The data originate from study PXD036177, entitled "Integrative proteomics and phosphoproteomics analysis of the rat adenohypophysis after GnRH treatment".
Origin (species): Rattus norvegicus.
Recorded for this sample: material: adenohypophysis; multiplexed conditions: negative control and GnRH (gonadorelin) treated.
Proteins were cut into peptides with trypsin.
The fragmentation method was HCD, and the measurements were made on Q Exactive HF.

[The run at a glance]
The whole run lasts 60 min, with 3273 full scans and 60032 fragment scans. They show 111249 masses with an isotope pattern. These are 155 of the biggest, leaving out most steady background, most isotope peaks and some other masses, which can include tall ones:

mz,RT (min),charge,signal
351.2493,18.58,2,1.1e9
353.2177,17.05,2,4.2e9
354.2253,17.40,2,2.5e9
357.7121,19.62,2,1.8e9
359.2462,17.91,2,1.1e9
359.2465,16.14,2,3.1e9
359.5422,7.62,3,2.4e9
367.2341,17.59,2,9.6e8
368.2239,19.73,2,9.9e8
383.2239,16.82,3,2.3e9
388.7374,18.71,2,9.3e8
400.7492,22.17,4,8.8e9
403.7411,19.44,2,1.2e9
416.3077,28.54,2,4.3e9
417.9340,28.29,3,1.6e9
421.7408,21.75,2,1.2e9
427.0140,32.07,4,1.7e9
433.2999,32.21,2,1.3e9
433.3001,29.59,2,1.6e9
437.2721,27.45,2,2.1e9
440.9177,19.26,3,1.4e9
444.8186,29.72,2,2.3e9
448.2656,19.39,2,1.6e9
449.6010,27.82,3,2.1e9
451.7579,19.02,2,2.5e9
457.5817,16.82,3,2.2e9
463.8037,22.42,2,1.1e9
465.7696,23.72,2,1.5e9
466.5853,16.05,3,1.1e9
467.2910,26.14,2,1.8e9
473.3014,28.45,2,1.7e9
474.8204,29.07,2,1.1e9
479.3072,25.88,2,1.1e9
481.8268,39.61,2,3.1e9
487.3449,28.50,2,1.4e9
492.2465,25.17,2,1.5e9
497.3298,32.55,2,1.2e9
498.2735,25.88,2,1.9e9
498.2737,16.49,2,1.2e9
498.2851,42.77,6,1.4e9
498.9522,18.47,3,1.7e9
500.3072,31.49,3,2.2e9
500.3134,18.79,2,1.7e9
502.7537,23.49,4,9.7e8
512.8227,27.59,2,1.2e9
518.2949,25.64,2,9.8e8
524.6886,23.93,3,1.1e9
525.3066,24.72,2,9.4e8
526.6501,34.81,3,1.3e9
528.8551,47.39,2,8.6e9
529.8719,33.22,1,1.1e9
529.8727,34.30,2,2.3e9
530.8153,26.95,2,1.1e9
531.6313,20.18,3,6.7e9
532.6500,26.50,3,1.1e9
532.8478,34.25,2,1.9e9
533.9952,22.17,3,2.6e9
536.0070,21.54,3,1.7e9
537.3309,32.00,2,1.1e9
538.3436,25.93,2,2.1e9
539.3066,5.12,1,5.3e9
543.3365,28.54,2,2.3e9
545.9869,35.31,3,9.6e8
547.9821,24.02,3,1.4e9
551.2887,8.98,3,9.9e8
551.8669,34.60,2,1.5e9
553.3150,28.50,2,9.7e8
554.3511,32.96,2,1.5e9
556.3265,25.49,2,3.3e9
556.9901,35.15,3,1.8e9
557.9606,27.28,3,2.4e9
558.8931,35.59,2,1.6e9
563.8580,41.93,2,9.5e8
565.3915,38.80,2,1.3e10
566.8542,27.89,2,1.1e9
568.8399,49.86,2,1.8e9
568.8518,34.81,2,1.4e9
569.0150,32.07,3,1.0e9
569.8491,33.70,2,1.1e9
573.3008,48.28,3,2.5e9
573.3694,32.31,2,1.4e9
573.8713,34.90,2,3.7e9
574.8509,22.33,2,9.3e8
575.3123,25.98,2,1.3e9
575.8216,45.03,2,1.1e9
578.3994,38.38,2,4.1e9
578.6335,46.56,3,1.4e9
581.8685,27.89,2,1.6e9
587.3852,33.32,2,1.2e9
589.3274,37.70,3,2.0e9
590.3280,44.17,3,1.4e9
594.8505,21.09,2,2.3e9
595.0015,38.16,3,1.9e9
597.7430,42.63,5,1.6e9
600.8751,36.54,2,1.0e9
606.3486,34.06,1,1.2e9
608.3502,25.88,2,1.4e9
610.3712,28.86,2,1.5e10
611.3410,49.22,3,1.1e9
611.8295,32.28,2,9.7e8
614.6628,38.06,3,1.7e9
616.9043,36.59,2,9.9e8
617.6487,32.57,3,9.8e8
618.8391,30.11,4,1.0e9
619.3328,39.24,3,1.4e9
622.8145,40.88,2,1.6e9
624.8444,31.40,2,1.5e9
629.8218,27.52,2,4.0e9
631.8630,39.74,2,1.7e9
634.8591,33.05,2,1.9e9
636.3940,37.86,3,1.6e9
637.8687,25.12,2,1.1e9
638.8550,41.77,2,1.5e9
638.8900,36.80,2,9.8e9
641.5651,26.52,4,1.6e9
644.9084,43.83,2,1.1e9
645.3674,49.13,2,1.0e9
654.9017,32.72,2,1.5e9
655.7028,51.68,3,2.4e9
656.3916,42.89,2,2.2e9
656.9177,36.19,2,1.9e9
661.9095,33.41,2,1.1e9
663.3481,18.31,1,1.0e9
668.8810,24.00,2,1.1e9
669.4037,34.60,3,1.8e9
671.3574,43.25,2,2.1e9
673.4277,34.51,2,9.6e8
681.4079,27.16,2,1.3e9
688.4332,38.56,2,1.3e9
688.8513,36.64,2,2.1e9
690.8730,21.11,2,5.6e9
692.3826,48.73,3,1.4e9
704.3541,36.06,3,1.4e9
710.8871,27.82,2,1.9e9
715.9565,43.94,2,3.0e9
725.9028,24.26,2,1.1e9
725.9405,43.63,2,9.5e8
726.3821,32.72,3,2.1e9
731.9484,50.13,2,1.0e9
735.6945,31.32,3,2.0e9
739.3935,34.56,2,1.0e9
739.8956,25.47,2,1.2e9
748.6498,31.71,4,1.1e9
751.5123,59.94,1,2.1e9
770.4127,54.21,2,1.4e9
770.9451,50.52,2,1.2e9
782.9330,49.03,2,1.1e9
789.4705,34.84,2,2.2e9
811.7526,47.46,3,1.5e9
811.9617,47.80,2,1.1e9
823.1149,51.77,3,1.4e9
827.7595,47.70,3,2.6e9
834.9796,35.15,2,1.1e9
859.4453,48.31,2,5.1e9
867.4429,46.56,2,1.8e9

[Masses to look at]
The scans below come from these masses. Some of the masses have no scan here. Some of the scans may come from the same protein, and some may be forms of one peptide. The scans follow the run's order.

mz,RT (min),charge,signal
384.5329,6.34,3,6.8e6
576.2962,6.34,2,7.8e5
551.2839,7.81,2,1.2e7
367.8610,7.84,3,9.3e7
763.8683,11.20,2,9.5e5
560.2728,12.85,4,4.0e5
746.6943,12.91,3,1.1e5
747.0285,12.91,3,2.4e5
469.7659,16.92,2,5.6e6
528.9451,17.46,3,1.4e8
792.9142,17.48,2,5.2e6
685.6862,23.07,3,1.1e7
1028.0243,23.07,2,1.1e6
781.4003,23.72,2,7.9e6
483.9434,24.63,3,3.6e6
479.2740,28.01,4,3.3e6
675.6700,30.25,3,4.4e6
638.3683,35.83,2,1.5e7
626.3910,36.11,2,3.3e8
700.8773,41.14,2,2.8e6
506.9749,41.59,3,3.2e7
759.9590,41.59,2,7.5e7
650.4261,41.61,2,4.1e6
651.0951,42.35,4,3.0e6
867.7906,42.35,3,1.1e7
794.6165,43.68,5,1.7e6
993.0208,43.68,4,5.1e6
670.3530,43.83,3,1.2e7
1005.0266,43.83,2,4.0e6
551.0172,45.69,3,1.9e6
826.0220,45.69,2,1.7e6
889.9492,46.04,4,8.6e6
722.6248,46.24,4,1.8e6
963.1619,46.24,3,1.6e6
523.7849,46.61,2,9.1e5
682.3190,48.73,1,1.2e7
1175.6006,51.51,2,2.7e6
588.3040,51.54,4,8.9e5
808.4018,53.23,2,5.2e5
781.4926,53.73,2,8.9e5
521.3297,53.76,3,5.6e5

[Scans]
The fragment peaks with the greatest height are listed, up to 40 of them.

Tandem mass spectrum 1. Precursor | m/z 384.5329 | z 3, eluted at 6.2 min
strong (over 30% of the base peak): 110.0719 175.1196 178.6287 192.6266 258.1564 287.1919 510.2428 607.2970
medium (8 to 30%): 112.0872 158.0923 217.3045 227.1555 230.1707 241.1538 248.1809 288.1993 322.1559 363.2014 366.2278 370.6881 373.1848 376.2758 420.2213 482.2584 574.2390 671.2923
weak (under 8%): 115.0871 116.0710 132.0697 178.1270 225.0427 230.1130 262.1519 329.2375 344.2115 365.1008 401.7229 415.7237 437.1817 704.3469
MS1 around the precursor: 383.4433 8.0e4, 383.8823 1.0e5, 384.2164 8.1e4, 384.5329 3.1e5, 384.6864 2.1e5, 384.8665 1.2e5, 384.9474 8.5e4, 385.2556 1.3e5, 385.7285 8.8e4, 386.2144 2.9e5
Proposed peptide: [+229.1629]-GPPPHDM[+15.9949]R, 99%
What each peak is: 110.07 imm(H), 112.09 imm(R-NH3), 158.09 y1-NH3, 175.12 y1, 230.17 whole tag, 258.16 y2-CH4SO, 287.19 b1, 322.16 y2, 363.20 precursor-CH4SO^3, 366.23 b2-H2O, 373.18 y3-CH4SO, 415.72 b6^2, 437.18 y3, 510.24 y4-CH4SO, 574.24 y4, 607.30 y5-CH4SO, 671.29 y5, 704.35 y6-CH4SO

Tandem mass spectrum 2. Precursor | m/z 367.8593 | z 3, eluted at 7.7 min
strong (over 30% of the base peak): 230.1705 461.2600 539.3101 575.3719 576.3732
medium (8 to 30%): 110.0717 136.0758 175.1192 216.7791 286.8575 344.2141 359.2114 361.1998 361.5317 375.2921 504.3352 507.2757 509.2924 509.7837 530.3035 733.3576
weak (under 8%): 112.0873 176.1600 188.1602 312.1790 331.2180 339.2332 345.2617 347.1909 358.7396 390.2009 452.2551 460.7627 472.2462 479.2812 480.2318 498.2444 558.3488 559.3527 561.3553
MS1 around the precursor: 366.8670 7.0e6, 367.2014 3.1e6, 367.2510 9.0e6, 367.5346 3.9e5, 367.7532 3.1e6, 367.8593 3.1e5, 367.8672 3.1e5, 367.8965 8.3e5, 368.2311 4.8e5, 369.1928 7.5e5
Proposed peptide: [+229.1629]-NYPEGHR, 99%
What each peak is: 110.07 imm(H), 112.09 imm(R-NH3), 136.08 imm(Y), 175.12 y1, 230.17 whole tag, 312.18 y2, 344.21 b1, 479.28 a2, 480.23 y4-H2O, 498.24 y4, 507.28 b2

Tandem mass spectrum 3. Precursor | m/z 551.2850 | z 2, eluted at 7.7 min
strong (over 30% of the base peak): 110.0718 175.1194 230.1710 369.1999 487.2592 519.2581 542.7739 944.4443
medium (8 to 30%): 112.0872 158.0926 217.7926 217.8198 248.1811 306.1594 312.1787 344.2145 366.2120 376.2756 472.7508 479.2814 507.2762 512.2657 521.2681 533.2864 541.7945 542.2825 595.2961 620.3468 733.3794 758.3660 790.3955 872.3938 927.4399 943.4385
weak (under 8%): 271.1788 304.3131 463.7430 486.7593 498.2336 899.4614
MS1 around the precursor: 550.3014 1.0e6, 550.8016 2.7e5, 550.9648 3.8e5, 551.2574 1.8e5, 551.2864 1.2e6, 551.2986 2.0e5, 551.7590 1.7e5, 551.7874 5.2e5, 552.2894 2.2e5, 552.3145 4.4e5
Same neutral mass as scan 2, in a different charge state and at about the same time. Shared peaks include scan 2's b1, b2, y1 and y2.
Proposed peptide: [+229.1629]-NYPEGHR, 99%
What each peak is: 110.07 imm(H), 112.09 imm(R-NH3), 158.09 y1-NH3, 175.12 y1, 230.17 whole tag, 312.18 y2, 344.21 b1, 369.20 y3, 479.28 a2, 507.28 b2, 542.28 precursor-H2O^2, 542.77 precursor-NH3^2, 595.30 y5, 733.38 b4, 758.37 y6, 790.40 b5

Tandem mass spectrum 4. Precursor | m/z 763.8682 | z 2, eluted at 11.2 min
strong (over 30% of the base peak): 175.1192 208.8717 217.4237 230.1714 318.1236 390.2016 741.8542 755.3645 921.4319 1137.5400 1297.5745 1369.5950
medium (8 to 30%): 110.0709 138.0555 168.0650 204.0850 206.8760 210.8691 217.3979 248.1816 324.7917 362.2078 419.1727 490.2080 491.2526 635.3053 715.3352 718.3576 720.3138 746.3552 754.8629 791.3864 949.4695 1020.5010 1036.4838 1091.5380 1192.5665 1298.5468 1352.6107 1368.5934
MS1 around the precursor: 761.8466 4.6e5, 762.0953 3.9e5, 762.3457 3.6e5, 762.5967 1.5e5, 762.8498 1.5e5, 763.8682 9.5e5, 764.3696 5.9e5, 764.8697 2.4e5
Proposed peptide: [+229.1629]-C[+57.0215]TSGTGQVATC[+57.0215]R, 99%
What each peak is: 175.12 y1, 230.17 whole tag, 318.12 y2-NH3, 362.21 a1, 390.20 b1, 419.17 y3-NH3, 490.21 y4-NH3, 491.25 b2, 635.31 b4, 754.86 precursor-H2O^2, 755.36 precursor-NH3^2, 791.39 y7, 921.43 b7, 949.47 y9, 1020.50 b8, 1036.48 y10, 1091.54 b9, 1137.54 y11, 1192.57 b10, 1352.61 b11

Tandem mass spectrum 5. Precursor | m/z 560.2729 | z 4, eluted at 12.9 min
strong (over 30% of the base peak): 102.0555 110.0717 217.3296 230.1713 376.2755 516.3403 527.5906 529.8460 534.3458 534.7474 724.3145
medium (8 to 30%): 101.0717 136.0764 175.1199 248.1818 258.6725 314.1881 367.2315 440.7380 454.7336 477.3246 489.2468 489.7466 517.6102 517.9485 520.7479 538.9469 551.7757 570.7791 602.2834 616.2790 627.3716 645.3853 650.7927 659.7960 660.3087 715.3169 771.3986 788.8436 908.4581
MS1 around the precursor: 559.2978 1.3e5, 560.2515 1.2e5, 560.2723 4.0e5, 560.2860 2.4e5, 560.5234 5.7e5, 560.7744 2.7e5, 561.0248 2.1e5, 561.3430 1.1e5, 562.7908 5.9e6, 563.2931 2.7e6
Proposed peptide: [+229.1629]-HSGPYHC[+57.0215]YSEEQGTK[+229.1629], 99%
What each peak is: 101.07 imm(Q), 102.06 imm(E), 110.07 imm(H), 136.08 imm(Y), 230.17 whole tag, 258.67 y3-H2O^2, 367.23 b1, 376.28 y1, 454.73 b6^2, 477.32 y2, 516.34 y3-H2O, 534.35 y3, 534.75 b7^2, 616.28 b8^2, 650.79 b9-H2O^2, 659.80 b9^2, 715.32 b10-H2O^2, 724.31 b10^2, 771.40 b5, 788.84 b11^2, 908.46 b6

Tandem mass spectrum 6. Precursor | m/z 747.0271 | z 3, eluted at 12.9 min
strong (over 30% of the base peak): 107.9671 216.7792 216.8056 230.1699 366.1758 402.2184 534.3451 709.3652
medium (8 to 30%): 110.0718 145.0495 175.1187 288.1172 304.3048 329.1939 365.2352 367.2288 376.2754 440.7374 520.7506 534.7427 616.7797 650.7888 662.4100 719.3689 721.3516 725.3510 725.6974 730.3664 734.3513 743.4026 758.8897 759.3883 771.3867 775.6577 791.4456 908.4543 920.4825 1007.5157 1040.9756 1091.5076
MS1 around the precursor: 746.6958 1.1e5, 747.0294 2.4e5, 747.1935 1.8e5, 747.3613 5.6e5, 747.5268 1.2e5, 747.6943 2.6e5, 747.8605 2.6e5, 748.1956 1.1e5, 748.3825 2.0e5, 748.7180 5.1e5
Proposed peptide: [+229.1629]-HSGPYHC[+57.0215]YSEEQGTK[+229.1629] at M+1, 99%
What each peak is: 110.07 imm(H), 230.17 whole tag, 367.23 b1, 376.28 y1, 534.35 y3, 534.74 b7^2, 650.79 b9-H2O^2, 662.41 y4, 734.35 y10^2, 743.40 a5, 771.39 b5, 791.45 y5, 908.45 b6, 920.48 y6, 1007.52 y7

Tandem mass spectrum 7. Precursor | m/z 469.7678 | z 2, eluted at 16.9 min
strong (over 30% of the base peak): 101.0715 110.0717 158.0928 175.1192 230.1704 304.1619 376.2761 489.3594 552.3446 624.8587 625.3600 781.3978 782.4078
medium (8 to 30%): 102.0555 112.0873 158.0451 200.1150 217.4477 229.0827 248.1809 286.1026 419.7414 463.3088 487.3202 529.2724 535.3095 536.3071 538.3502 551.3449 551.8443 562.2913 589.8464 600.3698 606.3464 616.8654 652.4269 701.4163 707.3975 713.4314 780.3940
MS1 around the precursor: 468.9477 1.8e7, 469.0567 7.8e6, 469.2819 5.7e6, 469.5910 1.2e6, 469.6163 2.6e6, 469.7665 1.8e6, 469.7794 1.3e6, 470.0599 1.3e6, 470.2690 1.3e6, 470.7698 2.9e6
Proposed peptide: [+229.1629]-FTGATGR, 98%
What each peak is: 112.09 imm(R-NH3), 158.09 y1-NH3, 175.12 y1, 230.17 whole tag, 535.31 b3, 562.29 y6, 606.35 b4, 707.40 b5

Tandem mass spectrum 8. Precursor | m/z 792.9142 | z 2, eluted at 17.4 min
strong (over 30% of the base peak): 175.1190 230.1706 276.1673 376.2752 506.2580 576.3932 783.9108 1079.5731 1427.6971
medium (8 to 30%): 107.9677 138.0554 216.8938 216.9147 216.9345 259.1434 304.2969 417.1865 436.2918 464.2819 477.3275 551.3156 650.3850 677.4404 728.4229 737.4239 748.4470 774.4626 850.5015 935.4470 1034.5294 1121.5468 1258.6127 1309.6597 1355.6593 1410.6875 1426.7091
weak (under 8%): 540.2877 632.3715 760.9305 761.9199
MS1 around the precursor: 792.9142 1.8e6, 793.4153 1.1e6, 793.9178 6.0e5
Proposed peptide: [+229.1629]-PHSVSLNDTETR, 99%
What each peak is: 175.12 y1, 230.17 whole tag, 259.14 y2-NH3, 276.17 y2, 436.29 a2, 464.28 b2, 506.26 y4, 540.29 b8^2, 551.32 b3, 632.37 b4-H2O, 650.39 b4, 737.42 b5, 783.91 precursor-H2O^2, 850.50 b6, 935.45 y8, 1079.57 b8, 1121.55 y10, 1258.61 y11, 1309.66 b10

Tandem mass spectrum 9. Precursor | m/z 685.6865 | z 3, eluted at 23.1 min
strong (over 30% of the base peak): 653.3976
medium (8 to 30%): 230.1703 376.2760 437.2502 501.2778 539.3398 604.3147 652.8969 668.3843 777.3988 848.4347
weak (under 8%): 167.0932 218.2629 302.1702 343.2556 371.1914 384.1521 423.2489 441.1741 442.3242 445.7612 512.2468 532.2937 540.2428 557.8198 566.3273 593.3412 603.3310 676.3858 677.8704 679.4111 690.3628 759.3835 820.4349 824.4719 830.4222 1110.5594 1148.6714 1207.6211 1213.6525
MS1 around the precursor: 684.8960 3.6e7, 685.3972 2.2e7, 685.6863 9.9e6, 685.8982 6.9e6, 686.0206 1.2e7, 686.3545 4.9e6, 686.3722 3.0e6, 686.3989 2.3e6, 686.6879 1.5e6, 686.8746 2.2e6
Proposed peptide: [+229.1629]-SSGAASSAPGGGDGVEYK[+229.1629], 99%
What each peak is: 230.17 whole tag, 376.28 y1, 384.15 internal PGGGD, 441.17 internal PGGGDG, 532.29 b4, 539.34 y2, 603.33 b5, 604.31 y10^2, 668.38 y3, 690.36 b6, 759.38 b7-H2O, 777.40 b7, 820.43 a8, 824.47 y5, 830.42 b8-H2O, 848.43 b8, 1110.56 y9, 1207.62 y10

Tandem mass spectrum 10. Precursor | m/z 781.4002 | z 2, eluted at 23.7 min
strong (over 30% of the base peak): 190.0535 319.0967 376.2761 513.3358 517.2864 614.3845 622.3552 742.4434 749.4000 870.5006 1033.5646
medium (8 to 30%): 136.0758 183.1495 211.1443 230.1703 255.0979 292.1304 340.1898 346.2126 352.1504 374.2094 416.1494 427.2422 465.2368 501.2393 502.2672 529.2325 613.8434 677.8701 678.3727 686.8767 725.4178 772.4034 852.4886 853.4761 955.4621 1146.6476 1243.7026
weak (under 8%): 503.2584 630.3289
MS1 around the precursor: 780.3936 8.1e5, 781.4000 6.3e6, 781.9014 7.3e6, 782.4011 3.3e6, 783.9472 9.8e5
Proposed peptide: [+42.0106]-M[+15.9949]EPLYQQTHK[+229.1629], 99%
What each peak is: 136.08 imm(Y), 183.15 internal PL-CO, 190.05 b1, 211.14 internal PL, 230.17 whole tag, 255.10 b2-CH4SO, 292.13 internal YQ, 319.10 b2, 340.19 internal EPL, 352.15 b3-CH4SO, 374.21 internal PLY, 376.28 y1, 416.15 b3, 427.24 y5-NH3^2, 465.24 b4-CH4SO, 501.24 a4, 502.27 internal PLYQ, 513.34 y2, 517.29 y6^2, 529.23 b4, 613.84 y8-NH3^2, 614.38 y3, 622.36 y8^2, 630.33 internal PLYQQ, 677.87 y9-H2O^2, 678.37 y9-H2O^2 iso1, 686.88 y9^2, 725.42 y4-NH3, 742.44 y4, 749.40 precursor-CH4SO^2, 852.49 y5-H2O, 853.48 y5-NH3, 870.50 y5, 1033.56 y6, 1146.65 y7, 1243.70 y8

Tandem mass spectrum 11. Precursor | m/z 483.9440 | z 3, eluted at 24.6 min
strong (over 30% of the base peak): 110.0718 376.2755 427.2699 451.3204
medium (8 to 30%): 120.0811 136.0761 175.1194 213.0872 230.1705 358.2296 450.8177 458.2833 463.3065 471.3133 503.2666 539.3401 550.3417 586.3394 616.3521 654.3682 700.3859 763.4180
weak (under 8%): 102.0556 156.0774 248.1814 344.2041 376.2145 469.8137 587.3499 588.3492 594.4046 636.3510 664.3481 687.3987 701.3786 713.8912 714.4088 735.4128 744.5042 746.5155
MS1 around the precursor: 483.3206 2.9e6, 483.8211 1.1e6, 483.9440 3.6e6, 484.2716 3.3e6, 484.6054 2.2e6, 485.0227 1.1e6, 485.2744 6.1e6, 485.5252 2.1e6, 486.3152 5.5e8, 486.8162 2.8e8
Proposed peptide: [+229.1629]-GESLFHSSK[+229.1629], 99%
What each peak is: 102.06 imm(E), 110.07 imm(H), 120.08 imm(F), 230.17 whole tag, 344.20 y4^2, 376.28 y1, 463.31 y2, 503.27 b3, 550.34 y3, 616.35 b4, 687.40 y4, 763.42 b5

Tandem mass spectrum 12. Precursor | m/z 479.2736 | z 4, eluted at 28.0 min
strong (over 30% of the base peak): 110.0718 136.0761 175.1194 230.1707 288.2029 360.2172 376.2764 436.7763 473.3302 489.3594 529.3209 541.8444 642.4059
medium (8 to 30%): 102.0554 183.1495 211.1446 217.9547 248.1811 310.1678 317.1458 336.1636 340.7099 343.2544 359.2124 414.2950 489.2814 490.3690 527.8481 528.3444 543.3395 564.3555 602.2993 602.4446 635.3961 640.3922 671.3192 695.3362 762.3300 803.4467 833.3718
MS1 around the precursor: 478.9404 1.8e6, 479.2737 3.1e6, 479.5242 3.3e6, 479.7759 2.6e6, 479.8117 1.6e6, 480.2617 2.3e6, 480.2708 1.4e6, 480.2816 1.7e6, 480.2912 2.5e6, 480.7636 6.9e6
Proposed peptide: [+229.1629]-K[+229.1629]PMGPIHYEDIR, 85% / [+229.1629]-EIGLQM[+15.9949]HEELLK[+229.1629], 5%
More than one sequence is compatible with the scan.
What each peak is for the leading candidate: 102.06 imm(E), 110.07 imm(H), 136.08 imm(Y), 175.12 y1, 230.17 whole tag, 288.20 y2, 436.78 b4^2, 541.84 b6^2, 695.34 y5
Probably mixed in: [+229.1629]-EENC[+57.0215]AILK[+229.1629], 3+, precursor 478.94. Ions: 376.28 y1, 489.36 y2, 602.30 b3, 602.44 y3, 762.33 b4, 833.37 b5

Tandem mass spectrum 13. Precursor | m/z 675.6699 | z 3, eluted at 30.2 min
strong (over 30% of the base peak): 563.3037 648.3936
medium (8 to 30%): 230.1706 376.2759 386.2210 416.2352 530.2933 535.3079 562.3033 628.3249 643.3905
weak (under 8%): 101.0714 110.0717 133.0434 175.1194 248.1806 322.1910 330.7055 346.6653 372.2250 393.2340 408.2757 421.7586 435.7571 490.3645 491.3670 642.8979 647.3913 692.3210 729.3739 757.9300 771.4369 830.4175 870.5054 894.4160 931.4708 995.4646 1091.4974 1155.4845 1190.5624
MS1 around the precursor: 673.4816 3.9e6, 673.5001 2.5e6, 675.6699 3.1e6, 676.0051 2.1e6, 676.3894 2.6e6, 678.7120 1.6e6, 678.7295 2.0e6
Proposed peptide: [+229.1629]-YHIQVC[+57.0215]TTTPC[+57.0215]M[+15.9949]LR, 99%
What each peak is: 101.07 imm(Q), 110.07 imm(H), 133.04 imm(C(cam)), 175.12 y1, 230.17 whole tag, 322.19 b3^2, 346.67 y5^2, 386.22 b4^2, 393.23 b1, 435.76 b5^2, 530.29 b2, 628.32 y5-CH4SO, 692.32 y5, 729.37 y6-CH4SO, 771.44 b4, 830.42 y7-CH4SO, 870.51 b5, 894.42 y7, 931.47 y8-CH4SO, 995.46 y8, 1091.50 y9-CH4SO, 1190.56 y10-CH4SO

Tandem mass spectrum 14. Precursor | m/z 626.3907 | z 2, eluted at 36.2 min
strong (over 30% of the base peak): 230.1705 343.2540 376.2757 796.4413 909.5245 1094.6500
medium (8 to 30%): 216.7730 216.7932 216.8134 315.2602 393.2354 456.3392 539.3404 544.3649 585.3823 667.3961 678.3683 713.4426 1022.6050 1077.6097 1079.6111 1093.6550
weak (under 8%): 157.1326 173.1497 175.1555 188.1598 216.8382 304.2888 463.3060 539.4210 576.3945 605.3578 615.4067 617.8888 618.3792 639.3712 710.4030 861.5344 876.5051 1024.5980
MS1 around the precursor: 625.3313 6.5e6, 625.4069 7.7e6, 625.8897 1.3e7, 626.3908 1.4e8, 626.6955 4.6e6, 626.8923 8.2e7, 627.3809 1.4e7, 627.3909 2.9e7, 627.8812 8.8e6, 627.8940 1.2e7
Proposed peptide: [+229.1629]-LIEGSFK[+229.1629], 80% / anything else, 20%
What each peak is: 230.17 whole tag, 315.26 a1, 343.25 b1, 376.28 y1, 456.34 b2, 585.38 b3, 667.40 y4, 796.44 y5, 876.51 b6, 909.52 y6

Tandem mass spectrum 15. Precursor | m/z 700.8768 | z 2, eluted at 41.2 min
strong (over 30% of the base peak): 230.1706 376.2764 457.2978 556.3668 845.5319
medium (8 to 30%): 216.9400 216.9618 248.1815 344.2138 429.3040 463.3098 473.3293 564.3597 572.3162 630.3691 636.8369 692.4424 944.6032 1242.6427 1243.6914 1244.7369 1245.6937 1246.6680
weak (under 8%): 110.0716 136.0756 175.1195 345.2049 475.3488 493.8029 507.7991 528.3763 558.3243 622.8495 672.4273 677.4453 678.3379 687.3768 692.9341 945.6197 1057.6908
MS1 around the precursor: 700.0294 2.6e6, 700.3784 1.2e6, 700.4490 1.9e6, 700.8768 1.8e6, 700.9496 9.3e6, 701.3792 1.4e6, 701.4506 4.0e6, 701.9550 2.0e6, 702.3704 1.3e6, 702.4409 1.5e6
Proposed peptide: [+229.1629]-DFADEFAK[+229.1629], 65% / anything else, 35%
What each peak is: 230.17 whole tag, 376.28 y1, 429.30 y2-H2O, 678.34 b4
Probably mixed in: [+229.1629]-NIVPALTSK[+229.1629], 2+, precursor 700.95. Ions: 457.30 b2, 463.31 y2, 556.37 b3, 564.36 y3, 845.53 y6, 944.60 y7

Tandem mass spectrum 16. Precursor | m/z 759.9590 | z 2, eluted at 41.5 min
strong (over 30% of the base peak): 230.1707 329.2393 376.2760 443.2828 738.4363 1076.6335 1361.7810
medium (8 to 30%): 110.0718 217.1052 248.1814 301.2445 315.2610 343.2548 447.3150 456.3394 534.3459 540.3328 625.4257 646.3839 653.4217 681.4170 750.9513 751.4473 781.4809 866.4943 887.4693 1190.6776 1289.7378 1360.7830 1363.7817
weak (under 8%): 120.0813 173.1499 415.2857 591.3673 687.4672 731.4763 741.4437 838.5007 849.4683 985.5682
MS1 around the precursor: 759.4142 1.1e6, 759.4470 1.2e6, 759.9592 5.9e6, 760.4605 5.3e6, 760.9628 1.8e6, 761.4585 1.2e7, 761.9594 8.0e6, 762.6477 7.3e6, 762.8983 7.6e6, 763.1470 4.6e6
Proposed peptide: [+229.1629]-VNPIQGFSAK[+229.1629], 99%
What each peak is: 120.08 imm(F), 230.17 whole tag, 301.24 a1, 329.24 b1, 376.28 y1, 415.29 a2, 443.28 b2, 447.32 y2, 534.35 y3, 540.33 b3, 625.43 a4, 653.42 b4, 681.42 y4, 738.44 y5, 750.95 precursor-H2O^2, 751.45 precursor-NH3^2, 781.48 b5, 838.50 b6, 849.47 y6-NH3, 866.49 y6, 985.57 b7, 1076.63 y8, 1190.68 y9

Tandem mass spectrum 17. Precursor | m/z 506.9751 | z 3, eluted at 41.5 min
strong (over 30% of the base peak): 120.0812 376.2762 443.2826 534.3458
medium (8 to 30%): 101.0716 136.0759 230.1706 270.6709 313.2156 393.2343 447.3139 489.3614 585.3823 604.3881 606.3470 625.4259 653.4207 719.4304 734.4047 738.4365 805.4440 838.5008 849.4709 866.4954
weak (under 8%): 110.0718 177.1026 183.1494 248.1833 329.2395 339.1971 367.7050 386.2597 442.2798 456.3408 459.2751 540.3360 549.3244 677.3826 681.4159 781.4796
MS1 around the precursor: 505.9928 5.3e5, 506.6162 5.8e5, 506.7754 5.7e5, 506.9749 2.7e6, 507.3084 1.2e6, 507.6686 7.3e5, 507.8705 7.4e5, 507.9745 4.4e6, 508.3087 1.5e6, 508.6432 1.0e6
The same neutral mass as scan 16, at another charge and at about the same time. The peaks in common include scan 16's b5, b6, y1, y2, y3, y4, y5 and y6.
Proposed peptide: [+229.1629]-VNPIQGFSAK[+229.1629], 99%
What each peak is: 101.07 imm(Q), 120.08 imm(F), 230.17 whole tag, 329.24 b1, 376.28 y1, 443.28 b2, 447.31 y2, 534.35 y3, 540.34 b3, 625.43 a4, 653.42 b4, 681.42 y4, 738.44 y5, 781.48 b5, 838.50 b6, 849.47 y6-NH3, 866.50 y6

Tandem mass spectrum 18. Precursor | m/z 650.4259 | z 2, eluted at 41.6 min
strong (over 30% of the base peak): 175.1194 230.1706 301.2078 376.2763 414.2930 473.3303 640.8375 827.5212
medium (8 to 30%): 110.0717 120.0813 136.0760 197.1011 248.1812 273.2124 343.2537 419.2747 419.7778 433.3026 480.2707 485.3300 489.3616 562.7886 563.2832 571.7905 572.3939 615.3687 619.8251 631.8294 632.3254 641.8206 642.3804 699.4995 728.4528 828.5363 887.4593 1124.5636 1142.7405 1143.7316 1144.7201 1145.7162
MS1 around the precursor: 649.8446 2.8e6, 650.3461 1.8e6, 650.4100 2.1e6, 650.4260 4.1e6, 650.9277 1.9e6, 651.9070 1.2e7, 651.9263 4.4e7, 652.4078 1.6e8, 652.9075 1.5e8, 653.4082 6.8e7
Proposed peptide: [+229.1629]-ALSNLVPK[+229.1629], 99%
What each peak is: 230.17 whole tag, 273.21 a1, 301.21 b1, 376.28 y1, 414.29 b2, 473.33 y2, 572.39 y3, 615.37 b4, 728.45 b5, 827.52 b6

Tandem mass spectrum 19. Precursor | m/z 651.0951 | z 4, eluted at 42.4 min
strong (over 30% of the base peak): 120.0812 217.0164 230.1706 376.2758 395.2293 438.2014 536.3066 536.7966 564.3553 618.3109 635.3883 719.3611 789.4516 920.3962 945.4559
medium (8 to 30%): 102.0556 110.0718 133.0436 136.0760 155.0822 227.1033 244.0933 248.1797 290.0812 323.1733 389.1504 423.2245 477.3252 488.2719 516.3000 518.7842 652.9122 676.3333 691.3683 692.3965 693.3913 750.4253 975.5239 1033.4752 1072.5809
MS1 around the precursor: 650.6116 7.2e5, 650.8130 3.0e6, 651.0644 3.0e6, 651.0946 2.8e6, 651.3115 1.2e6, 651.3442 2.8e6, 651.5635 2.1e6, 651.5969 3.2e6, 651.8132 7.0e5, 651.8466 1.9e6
Proposed peptide: [+229.1629]-MAGETPELTLEQPPQDASTK[+229.1629], 99%
What each peak is: 102.06 imm(E), 227.10 internal PE, 230.17 whole tag, 244.09 internal QD, 323.17 internal QPP, 376.28 y1, 438.20 internal PPQD, 477.33 y2, 488.27 y7^2, 536.80 y8^2, 564.36 y3, 618.31 b4, 635.39 y4, 691.37 a5, 719.36 b5, 750.43 y5, 945.46 b7, 975.52 y7, 1072.58 y8
Probably mixed in: [+229.1629]-GTQC[+57.0215]EDINEC[+57.0215]EVFPGVC[+57.0215]K[+229.1629], 4+, precursor 650.81. Ions: 516.30 b3, 536.31 y2, 676.33 b4, 692.40 y4, 789.45 y5, 920.40 b6

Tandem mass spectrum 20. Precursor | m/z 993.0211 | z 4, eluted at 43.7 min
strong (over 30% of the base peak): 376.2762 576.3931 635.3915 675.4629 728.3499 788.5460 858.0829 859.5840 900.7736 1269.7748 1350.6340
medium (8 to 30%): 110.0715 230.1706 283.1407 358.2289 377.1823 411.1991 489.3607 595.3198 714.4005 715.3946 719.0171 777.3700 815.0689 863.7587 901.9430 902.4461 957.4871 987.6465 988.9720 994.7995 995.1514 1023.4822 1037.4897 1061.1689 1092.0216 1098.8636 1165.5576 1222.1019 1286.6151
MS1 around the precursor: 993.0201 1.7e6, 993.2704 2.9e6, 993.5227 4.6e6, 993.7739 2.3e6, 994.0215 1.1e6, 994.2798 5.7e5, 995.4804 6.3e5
Proposed peptide: [+229.1629]-QLQDQDK[+229.1629]DEEDEGGHFLEQPGQQALVSLK[+229.1629], 99%
What each peak is: 110.07 imm(H), 230.17 whole tag, 283.14 internal QPG, 358.23 b1, 376.28 y1, 411.20 internal QPGQ, 489.36 y2, 576.39 y3, 595.32 internal PGQQAL, 635.39 y10^2, 675.46 y4, 714.40 b4, 715.39 b8^2, 728.35 b15^3, 777.37 b16^3, 788.55 y5, 815.07 b17^3, 858.08 b18^3, 859.58 y6, 900.77 b19^3, 901.94 b11^2, 902.45 b11^2 iso1, 957.49 b6, 987.65 y7, 994.80 b22^3, 1023.48 b14^2, 1037.49 b23^3, 1061.17 b24^3, 1092.02 b15^2, 1098.86 b25^3, 1165.56 b16^2, 1222.10 b17^2, 1269.77 y10, 1286.62 b18^2, 1350.63 b19^2

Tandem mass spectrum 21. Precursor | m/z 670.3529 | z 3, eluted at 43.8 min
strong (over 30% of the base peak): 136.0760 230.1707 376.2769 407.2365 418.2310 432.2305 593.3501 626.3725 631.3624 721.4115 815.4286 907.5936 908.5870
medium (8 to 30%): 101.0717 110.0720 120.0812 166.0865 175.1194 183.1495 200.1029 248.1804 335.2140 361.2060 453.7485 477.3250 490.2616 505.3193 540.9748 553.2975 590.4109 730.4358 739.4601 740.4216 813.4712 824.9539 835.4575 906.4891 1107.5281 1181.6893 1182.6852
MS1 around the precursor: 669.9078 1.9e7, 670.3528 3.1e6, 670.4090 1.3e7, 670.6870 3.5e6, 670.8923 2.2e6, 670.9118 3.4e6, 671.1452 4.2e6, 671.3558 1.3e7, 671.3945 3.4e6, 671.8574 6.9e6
Proposed peptide: [+229.1629]-AATSAVTAYEPLDSLDR, 90%
What each peak is: 136.08 imm(Y), 175.12 y1, 230.17 whole tag, 490.26 y4, 631.36 b5, 730.44 b6, 813.47 b7-H2O, 815.43 y7, 1107.53 y9

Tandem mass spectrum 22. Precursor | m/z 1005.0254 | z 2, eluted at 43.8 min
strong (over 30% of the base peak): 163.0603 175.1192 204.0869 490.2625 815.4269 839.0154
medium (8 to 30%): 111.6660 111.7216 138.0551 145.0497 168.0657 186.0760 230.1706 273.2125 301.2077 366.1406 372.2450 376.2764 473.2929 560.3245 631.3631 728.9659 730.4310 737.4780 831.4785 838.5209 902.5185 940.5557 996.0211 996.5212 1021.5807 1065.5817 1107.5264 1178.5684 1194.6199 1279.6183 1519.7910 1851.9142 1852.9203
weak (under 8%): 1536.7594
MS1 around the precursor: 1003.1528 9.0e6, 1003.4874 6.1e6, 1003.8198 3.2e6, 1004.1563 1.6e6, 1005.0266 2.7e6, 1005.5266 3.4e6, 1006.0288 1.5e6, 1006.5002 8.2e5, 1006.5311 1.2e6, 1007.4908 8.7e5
Same neutral mass as scan 21, in a different charge state and at about the same time. Recurring here: scan 21's b5, b6, y1, y4, y7 and y9.
Proposed peptide: [+229.1629]-AATSAVTAYEPLDSLDR, 99%
What each peak is: 175.12 y1, 230.17 whole tag, 273.21 a1, 301.21 b1, 372.25 b2, 473.29 b3, 490.26 y4, 560.32 b4, 631.36 b5, 730.43 b6, 815.43 y7, 831.48 b7, 902.52 b8, 996.02 precursor-H2O^2, 996.52 precursor-H2O^2 iso1, 1065.58 b9, 1107.53 y9, 1178.57 y10, 1194.62 b10, 1279.62 y11, 1519.79 b13, 1536.76 y14

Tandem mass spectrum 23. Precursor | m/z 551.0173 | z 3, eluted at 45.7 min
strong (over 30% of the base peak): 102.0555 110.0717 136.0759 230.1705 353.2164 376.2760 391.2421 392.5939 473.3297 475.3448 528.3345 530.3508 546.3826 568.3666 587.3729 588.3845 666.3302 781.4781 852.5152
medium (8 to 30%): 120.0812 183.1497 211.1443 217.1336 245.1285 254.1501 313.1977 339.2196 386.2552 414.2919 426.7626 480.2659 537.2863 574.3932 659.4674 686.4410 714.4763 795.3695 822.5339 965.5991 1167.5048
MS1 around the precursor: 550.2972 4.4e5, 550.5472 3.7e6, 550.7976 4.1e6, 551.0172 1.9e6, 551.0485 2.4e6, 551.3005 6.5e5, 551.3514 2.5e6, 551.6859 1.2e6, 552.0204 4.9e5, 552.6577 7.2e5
Proposed peptide: [+229.1629]-GLGAPVGALVGGPK[+229.1629], 99%
What each peak is: 230.17 whole tag, 254.15 internal PVG, 376.28 y1, 473.33 y2, 528.33 b4, 530.35 y3, 587.37 y4, 686.44 y5, 781.48 b7, 852.52 b8, 965.60 b9
Probably mixed in: [+229.1629]-YSGEEEDQPIYLAVK[+229.1629], 4+, precursor 550.55. Ions: 475.34 y2, 480.27 b2, 537.29 b3, 546.38 y3, 659.47 y4, 666.33 b4, 795.37 b5, 822.53 y5, 1167.50 b8

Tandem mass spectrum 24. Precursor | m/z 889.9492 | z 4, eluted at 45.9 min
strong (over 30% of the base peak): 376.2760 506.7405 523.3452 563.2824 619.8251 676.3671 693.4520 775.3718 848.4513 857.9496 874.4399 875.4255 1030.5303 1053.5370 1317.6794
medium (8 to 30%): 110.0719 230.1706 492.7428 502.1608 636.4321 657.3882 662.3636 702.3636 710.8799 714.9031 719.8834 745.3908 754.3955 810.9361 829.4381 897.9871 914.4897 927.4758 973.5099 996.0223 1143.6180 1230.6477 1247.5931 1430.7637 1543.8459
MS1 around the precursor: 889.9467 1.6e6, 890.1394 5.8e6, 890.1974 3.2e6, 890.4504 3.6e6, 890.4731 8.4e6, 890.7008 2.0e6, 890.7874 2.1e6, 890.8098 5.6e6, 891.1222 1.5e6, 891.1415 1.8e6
Proposed peptide: [+229.1629]-MK[+229.1629]PEGAIQN[+0.9840]NDGLYDPEC[+57.0215]DEQGLFK[+229.1629], 80% / [+229.1629]-MK[+229.1629]PEGAIQNN[+0.9840]DGLYDPEC[+57.0215]DEQGLFK[+229.1629], 5% / anything else, 15%
Localization is not certain.
What each peak is for the leading candidate: 230.17 whole tag, 376.28 y1, 502.16 internal DPEC[+57.0215], 523.35 y2, 636.43 y3, 657.39 b8^2, 693.45 y4, 714.90 b9^2, 829.44 b11^2, 857.95 b12^2, 914.49 b13^2, 996.02 b14^2, 1053.54 b15^2

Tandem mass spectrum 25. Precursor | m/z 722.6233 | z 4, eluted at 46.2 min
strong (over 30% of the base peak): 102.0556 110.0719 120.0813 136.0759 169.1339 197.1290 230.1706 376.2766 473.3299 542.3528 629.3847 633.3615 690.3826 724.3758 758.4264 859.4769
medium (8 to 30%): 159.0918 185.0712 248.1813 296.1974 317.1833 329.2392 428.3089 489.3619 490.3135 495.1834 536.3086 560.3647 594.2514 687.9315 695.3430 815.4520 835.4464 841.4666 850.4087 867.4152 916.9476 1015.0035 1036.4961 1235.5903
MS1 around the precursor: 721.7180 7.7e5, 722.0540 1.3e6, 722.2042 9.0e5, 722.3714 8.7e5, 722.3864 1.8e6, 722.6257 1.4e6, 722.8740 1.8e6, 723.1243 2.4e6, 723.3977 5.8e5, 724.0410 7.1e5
Proposed peptide: [+229.1629]-VVNSETPVVVDFHAQWC[+57.0215]GPC[+57.0215]K[+229.1629], 99%
What each peak is: 102.06 imm(E), 110.07 imm(H), 120.08 imm(F), 159.09 imm(W), 169.13 internal PV-CO, 197.13 internal PV, 230.17 whole tag, 296.20 internal PVV, 317.18 y3^2, 329.24 b1, 376.28 y1, 428.31 b2, 536.31 y2, 542.35 b3, 629.38 b4, 633.36 y3, 690.38 y4, 758.43 b5, 841.47 b6-H2O, 850.41 y5, 859.48 b6, 867.42 y12^2, 916.95 y13^2, 1015.00 y15^2, 1036.50 y6, 1235.59 y8

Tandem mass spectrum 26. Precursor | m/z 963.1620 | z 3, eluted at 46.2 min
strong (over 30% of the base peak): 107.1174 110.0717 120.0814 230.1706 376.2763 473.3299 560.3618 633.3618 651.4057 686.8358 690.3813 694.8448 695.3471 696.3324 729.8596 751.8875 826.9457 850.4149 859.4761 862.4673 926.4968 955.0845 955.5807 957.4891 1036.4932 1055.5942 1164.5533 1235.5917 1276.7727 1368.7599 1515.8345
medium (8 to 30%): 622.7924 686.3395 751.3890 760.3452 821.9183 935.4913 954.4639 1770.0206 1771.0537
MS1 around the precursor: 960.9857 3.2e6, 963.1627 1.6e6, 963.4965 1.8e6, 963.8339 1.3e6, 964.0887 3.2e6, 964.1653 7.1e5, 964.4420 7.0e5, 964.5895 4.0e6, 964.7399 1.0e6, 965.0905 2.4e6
Same neutral mass as scan 25, in a different charge state and at about the same time. The peaks in common include scan 25's b6, y1, y3, y4, y5, y6 and y8.
Proposed peptide: [+229.1629]-VVNSETPVVVDFHAQWC[+57.0215]GPC[+57.0215]K[+229.1629], 99%
What each peak is: 110.07 imm(H), 120.08 imm(F), 230.17 whole tag, 376.28 y1, 633.36 y3, 690.38 y4, 826.95 b13^2, 850.41 y5, 859.48 b6, 862.47 b14^2, 926.50 b15^2, 957.49 precursor-NH3^3, 1036.49 y6, 1055.59 b8, 1164.55 y7, 1235.59 y8, 1368.76 b11, 1515.83 b12

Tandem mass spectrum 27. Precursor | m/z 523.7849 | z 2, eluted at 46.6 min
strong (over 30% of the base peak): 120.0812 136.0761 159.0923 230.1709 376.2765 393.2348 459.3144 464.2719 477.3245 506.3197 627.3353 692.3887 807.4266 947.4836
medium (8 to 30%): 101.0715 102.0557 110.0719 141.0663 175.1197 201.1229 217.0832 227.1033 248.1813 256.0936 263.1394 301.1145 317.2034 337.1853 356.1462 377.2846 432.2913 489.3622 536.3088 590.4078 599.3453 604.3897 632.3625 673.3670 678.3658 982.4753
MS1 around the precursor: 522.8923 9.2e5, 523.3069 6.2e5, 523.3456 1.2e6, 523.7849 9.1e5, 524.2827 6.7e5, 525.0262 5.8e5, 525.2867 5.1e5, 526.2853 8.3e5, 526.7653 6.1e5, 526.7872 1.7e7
Proposed peptide: no reliable match

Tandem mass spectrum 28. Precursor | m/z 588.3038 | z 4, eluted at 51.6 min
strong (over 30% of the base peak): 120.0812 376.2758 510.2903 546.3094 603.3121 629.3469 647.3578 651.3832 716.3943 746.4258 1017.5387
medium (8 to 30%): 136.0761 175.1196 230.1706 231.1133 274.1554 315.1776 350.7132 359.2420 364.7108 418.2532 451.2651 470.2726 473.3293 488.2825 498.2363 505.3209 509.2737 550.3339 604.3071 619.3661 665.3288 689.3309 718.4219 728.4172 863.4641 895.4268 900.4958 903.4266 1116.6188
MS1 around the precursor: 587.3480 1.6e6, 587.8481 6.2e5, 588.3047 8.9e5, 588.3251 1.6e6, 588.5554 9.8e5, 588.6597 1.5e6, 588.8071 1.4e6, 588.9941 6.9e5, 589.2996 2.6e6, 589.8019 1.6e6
Proposed peptide: [+229.1629]-TQDDVDIADVAYYFEK[+229.1629], 90%
What each peak is: 120.08 imm(F), 136.08 imm(Y), 230.17 whole tag, 376.28 y1, 488.28 y2-NH3, 505.32 y2, 546.31 a3, 689.33 b4, 903.43 b6

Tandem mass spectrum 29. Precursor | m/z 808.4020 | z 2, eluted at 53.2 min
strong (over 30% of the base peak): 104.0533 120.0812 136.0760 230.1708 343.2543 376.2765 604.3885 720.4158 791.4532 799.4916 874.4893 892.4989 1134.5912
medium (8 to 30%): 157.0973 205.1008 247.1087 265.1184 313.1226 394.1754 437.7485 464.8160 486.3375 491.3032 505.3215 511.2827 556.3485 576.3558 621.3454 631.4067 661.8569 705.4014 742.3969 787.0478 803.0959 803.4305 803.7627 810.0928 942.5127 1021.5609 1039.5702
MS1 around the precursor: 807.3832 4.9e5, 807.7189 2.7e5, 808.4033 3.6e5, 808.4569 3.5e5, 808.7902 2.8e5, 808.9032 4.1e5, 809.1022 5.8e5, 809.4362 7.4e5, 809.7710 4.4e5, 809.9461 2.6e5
Proposed peptide: [+229.1629]-VYEVATFYTMY, 99%
What each peak is: 104.05 imm(M), 120.08 imm(F), 136.08 imm(Y), 230.17 whole tag, 313.12 y2, 621.35 b3, 720.42 b4, 791.45 b5, 874.49 b6-H2O, 892.50 b6, 1021.56 b7-H2O, 1039.57 b7

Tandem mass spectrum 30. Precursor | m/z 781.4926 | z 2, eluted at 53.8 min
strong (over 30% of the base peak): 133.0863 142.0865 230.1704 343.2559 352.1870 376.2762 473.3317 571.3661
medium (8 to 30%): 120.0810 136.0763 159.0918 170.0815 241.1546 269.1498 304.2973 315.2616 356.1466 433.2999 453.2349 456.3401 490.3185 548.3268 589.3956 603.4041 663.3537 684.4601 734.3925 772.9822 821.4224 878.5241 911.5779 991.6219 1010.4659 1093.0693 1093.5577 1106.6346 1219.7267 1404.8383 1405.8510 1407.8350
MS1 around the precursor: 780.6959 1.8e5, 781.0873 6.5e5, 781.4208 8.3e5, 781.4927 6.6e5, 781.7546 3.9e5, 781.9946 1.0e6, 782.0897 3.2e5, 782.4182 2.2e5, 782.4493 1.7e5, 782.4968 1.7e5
Proposed peptide: [+229.1629]-ILDLFQLNK[+229.1629], 99%
What each peak is: 120.08 imm(F), 230.17 whole tag, 315.26 a1, 343.26 b1, 376.28 y1, 456.34 b2, 490.32 y2, 571.37 b3, 603.40 y3, 684.46 b4, 772.98 precursor-NH3^2, 878.52 y5, 991.62 y6, 1106.63 y7, 1219.73 y8

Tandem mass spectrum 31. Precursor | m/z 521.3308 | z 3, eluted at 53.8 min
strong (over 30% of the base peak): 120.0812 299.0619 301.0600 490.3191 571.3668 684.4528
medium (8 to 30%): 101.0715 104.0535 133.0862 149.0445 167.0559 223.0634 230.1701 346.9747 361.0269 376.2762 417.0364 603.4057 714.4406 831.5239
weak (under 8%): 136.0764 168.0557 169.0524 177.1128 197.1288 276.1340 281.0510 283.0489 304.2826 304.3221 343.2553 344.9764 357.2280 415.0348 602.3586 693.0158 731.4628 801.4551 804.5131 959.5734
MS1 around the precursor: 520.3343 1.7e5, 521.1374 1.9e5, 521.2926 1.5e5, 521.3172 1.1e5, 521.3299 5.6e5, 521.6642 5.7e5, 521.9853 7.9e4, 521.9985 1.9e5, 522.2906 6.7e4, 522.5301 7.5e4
Same neutral mass as scan 30, in a different charge state and at about the same time. Shared peaks include that scan's b1, b3, b4, y1, y2 and y3.
Proposed peptide: [+229.1629]-ILDLFQLNK[+229.1629], 99%
What each peak is: 101.07 imm(Q), 120.08 imm(F), 230.17 whole tag, 276.13 internal FQ, 343.26 b1, 376.28 y1, 490.32 y2, 571.37 b3, 603.41 y3, 684.45 b4, 714.44 y4-NH3, 731.46 y4, 831.52 b5, 959.57 b6

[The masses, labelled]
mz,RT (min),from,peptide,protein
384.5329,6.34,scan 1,[+229.1629]-GPPPHDM[+15.9949]R,Cstf2
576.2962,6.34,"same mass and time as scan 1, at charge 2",[+229.1629]-GPPPHDM[+15.9949]R,Cstf2
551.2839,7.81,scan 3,[+229.1629]-NYPEGHR,Ndufv2
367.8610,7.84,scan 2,[+229.1629]-NYPEGHR,Ndufv2
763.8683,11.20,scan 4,[+229.1629]-C[+57.0215]TSGTGQVATC[+57.0215]R,Cibar1
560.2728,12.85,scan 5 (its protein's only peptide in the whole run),[+229.1629]-HSGPYHC[+57.0215]YSEEQGTK[+229.1629],Sema4c (rests on one peptide)
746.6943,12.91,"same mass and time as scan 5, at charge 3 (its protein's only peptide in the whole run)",[+229.1629]-HSGPYHC[+57.0215]YSEEQGTK[+229.1629],Sema4c (rests on one peptide)
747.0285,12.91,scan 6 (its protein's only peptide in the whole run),[+229.1629]-HSGPYHC[+57.0215]YSEEQGTK[+229.1629] at M+1,Sema4c (rests on one peptide)
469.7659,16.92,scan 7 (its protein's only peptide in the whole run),[+229.1629]-FTGATGR,Ypel5 (rests on one peptide)
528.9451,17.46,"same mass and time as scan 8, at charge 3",[+229.1629]-PHSVSLNDTETR,Vapa
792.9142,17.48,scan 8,[+229.1629]-PHSVSLNDTETR,Vapa
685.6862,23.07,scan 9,[+229.1629]-SSGAASSAPGGGDGVEYK[+229.1629],Rbm15
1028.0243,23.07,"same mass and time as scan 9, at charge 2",[+229.1629]-SSGAASSAPGGGDGVEYK[+229.1629],Rbm15
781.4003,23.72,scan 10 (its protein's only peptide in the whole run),[+42.0106]-M[+15.9949]EPLYQQTHK[+229.1629],Gosr2 (rests on one peptide)
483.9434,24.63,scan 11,[+229.1629]-GESLFHSSK[+229.1629],Epcam
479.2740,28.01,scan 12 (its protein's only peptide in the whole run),[+229.1629]-K[+229.1629]PMGPIHYEDIR,Ccdc174 (rests on one peptide)
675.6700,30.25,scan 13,[+229.1629]-YHIQVC[+57.0215]TTTPC[+57.0215]M[+15.9949]LR,Ndufv2
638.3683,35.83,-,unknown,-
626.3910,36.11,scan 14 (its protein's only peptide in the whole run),[+229.1629]-LIEGSFK[+229.1629] (uncertain),"Vcan, if the peptide is right (rests on one peptide)"
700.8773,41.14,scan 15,[+229.1629]-DFADEFAK[+229.1629] (uncertain),"Cibar1, if the peptide is right"
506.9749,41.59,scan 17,[+229.1629]-VNPIQGFSAK[+229.1629],Cox4i1
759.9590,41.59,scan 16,[+229.1629]-VNPIQGFSAK[+229.1629],Cox4i1
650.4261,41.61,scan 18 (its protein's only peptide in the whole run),[+229.1629]-ALSNLVPK[+229.1629],Sulf2 (rests on one peptide)
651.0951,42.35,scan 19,[+229.1629]-MAGETPELTLEQPPQDASTK[+229.1629],Bax
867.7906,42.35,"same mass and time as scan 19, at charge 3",[+229.1629]-MAGETPELTLEQPPQDASTK[+229.1629],Bax
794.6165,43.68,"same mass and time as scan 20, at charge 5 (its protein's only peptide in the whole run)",[+229.1629]-QLQDQDK[+229.1629]DEEDEGGHFLEQPGQQALVSLK[+229.1629],Lsp1 (rests on one peptide)
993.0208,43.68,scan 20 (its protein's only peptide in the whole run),[+229.1629]-QLQDQDK[+229.1629]DEEDEGGHFLEQPGQQALVSLK[+229.1629],Lsp1 (rests on one peptide)
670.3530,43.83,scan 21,[+229.1629]-AATSAVTAYEPLDSLDR,Rbm15
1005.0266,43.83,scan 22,[+229.1629]-AATSAVTAYEPLDSLDR,Rbm15
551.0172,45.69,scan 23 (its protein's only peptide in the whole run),[+229.1629]-GLGAPVGALVGGPK[+229.1629],Tha1 (rests on one peptide)
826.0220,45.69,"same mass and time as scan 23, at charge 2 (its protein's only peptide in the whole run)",[+229.1629]-GLGAPVGALVGGPK[+229.1629],Tha1 (rests on one peptide)
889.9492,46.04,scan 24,[+229.1629]-MK[+229.1629]PEGAIQN[+0.9840]NDGLYDPEC[+57.0215]DEQGLFK[+229.1629] (site uncertain),Epcam
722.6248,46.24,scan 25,[+229.1629]-VVNSETPVVVDFHAQWC[+57.0215]GPC[+57.0215]K[+229.1629],Txn2
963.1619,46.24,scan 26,[+229.1629]-VVNSETPVVVDFHAQWC[+57.0215]GPC[+57.0215]K[+229.1629],Txn2
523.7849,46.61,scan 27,unknown,-
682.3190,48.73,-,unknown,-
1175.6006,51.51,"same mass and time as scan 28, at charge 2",[+229.1629]-TQDDVDIADVAYYFEK[+229.1629],Epcam
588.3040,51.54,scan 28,[+229.1629]-TQDDVDIADVAYYFEK[+229.1629],Epcam
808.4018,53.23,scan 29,[+229.1629]-VYEVATFYTMY,Ndufv2
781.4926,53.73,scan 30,[+229.1629]-ILDLFQLNK[+229.1629],Kdm5b
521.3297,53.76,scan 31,[+229.1629]-ILDLFQLNK[+229.1629],Kdm5b

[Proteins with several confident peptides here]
- Scans 2, 3, 13 and 29: 3 peptides of NADH dehydrogenase [ubiquinone] flavoprotein 2, mitochondrial (Ndufv2, P19234). These scans cover residues 68-74, 111-121 and 129-142 of its 248 residues.
- Scans 9, 21 and 22: 2 peptides of RNA-binding protein 15 (Rbm15, M0R3Z8). These scans cover residues 152-169 and 599-615 of its 962 residues.
- Scans 11, 24 and 28: 3 peptides of Epithelial cell adhesion molecule (Epcam, O55159). These scans cover residues 82-106, 203-218 and 222-230 of its 315 residues.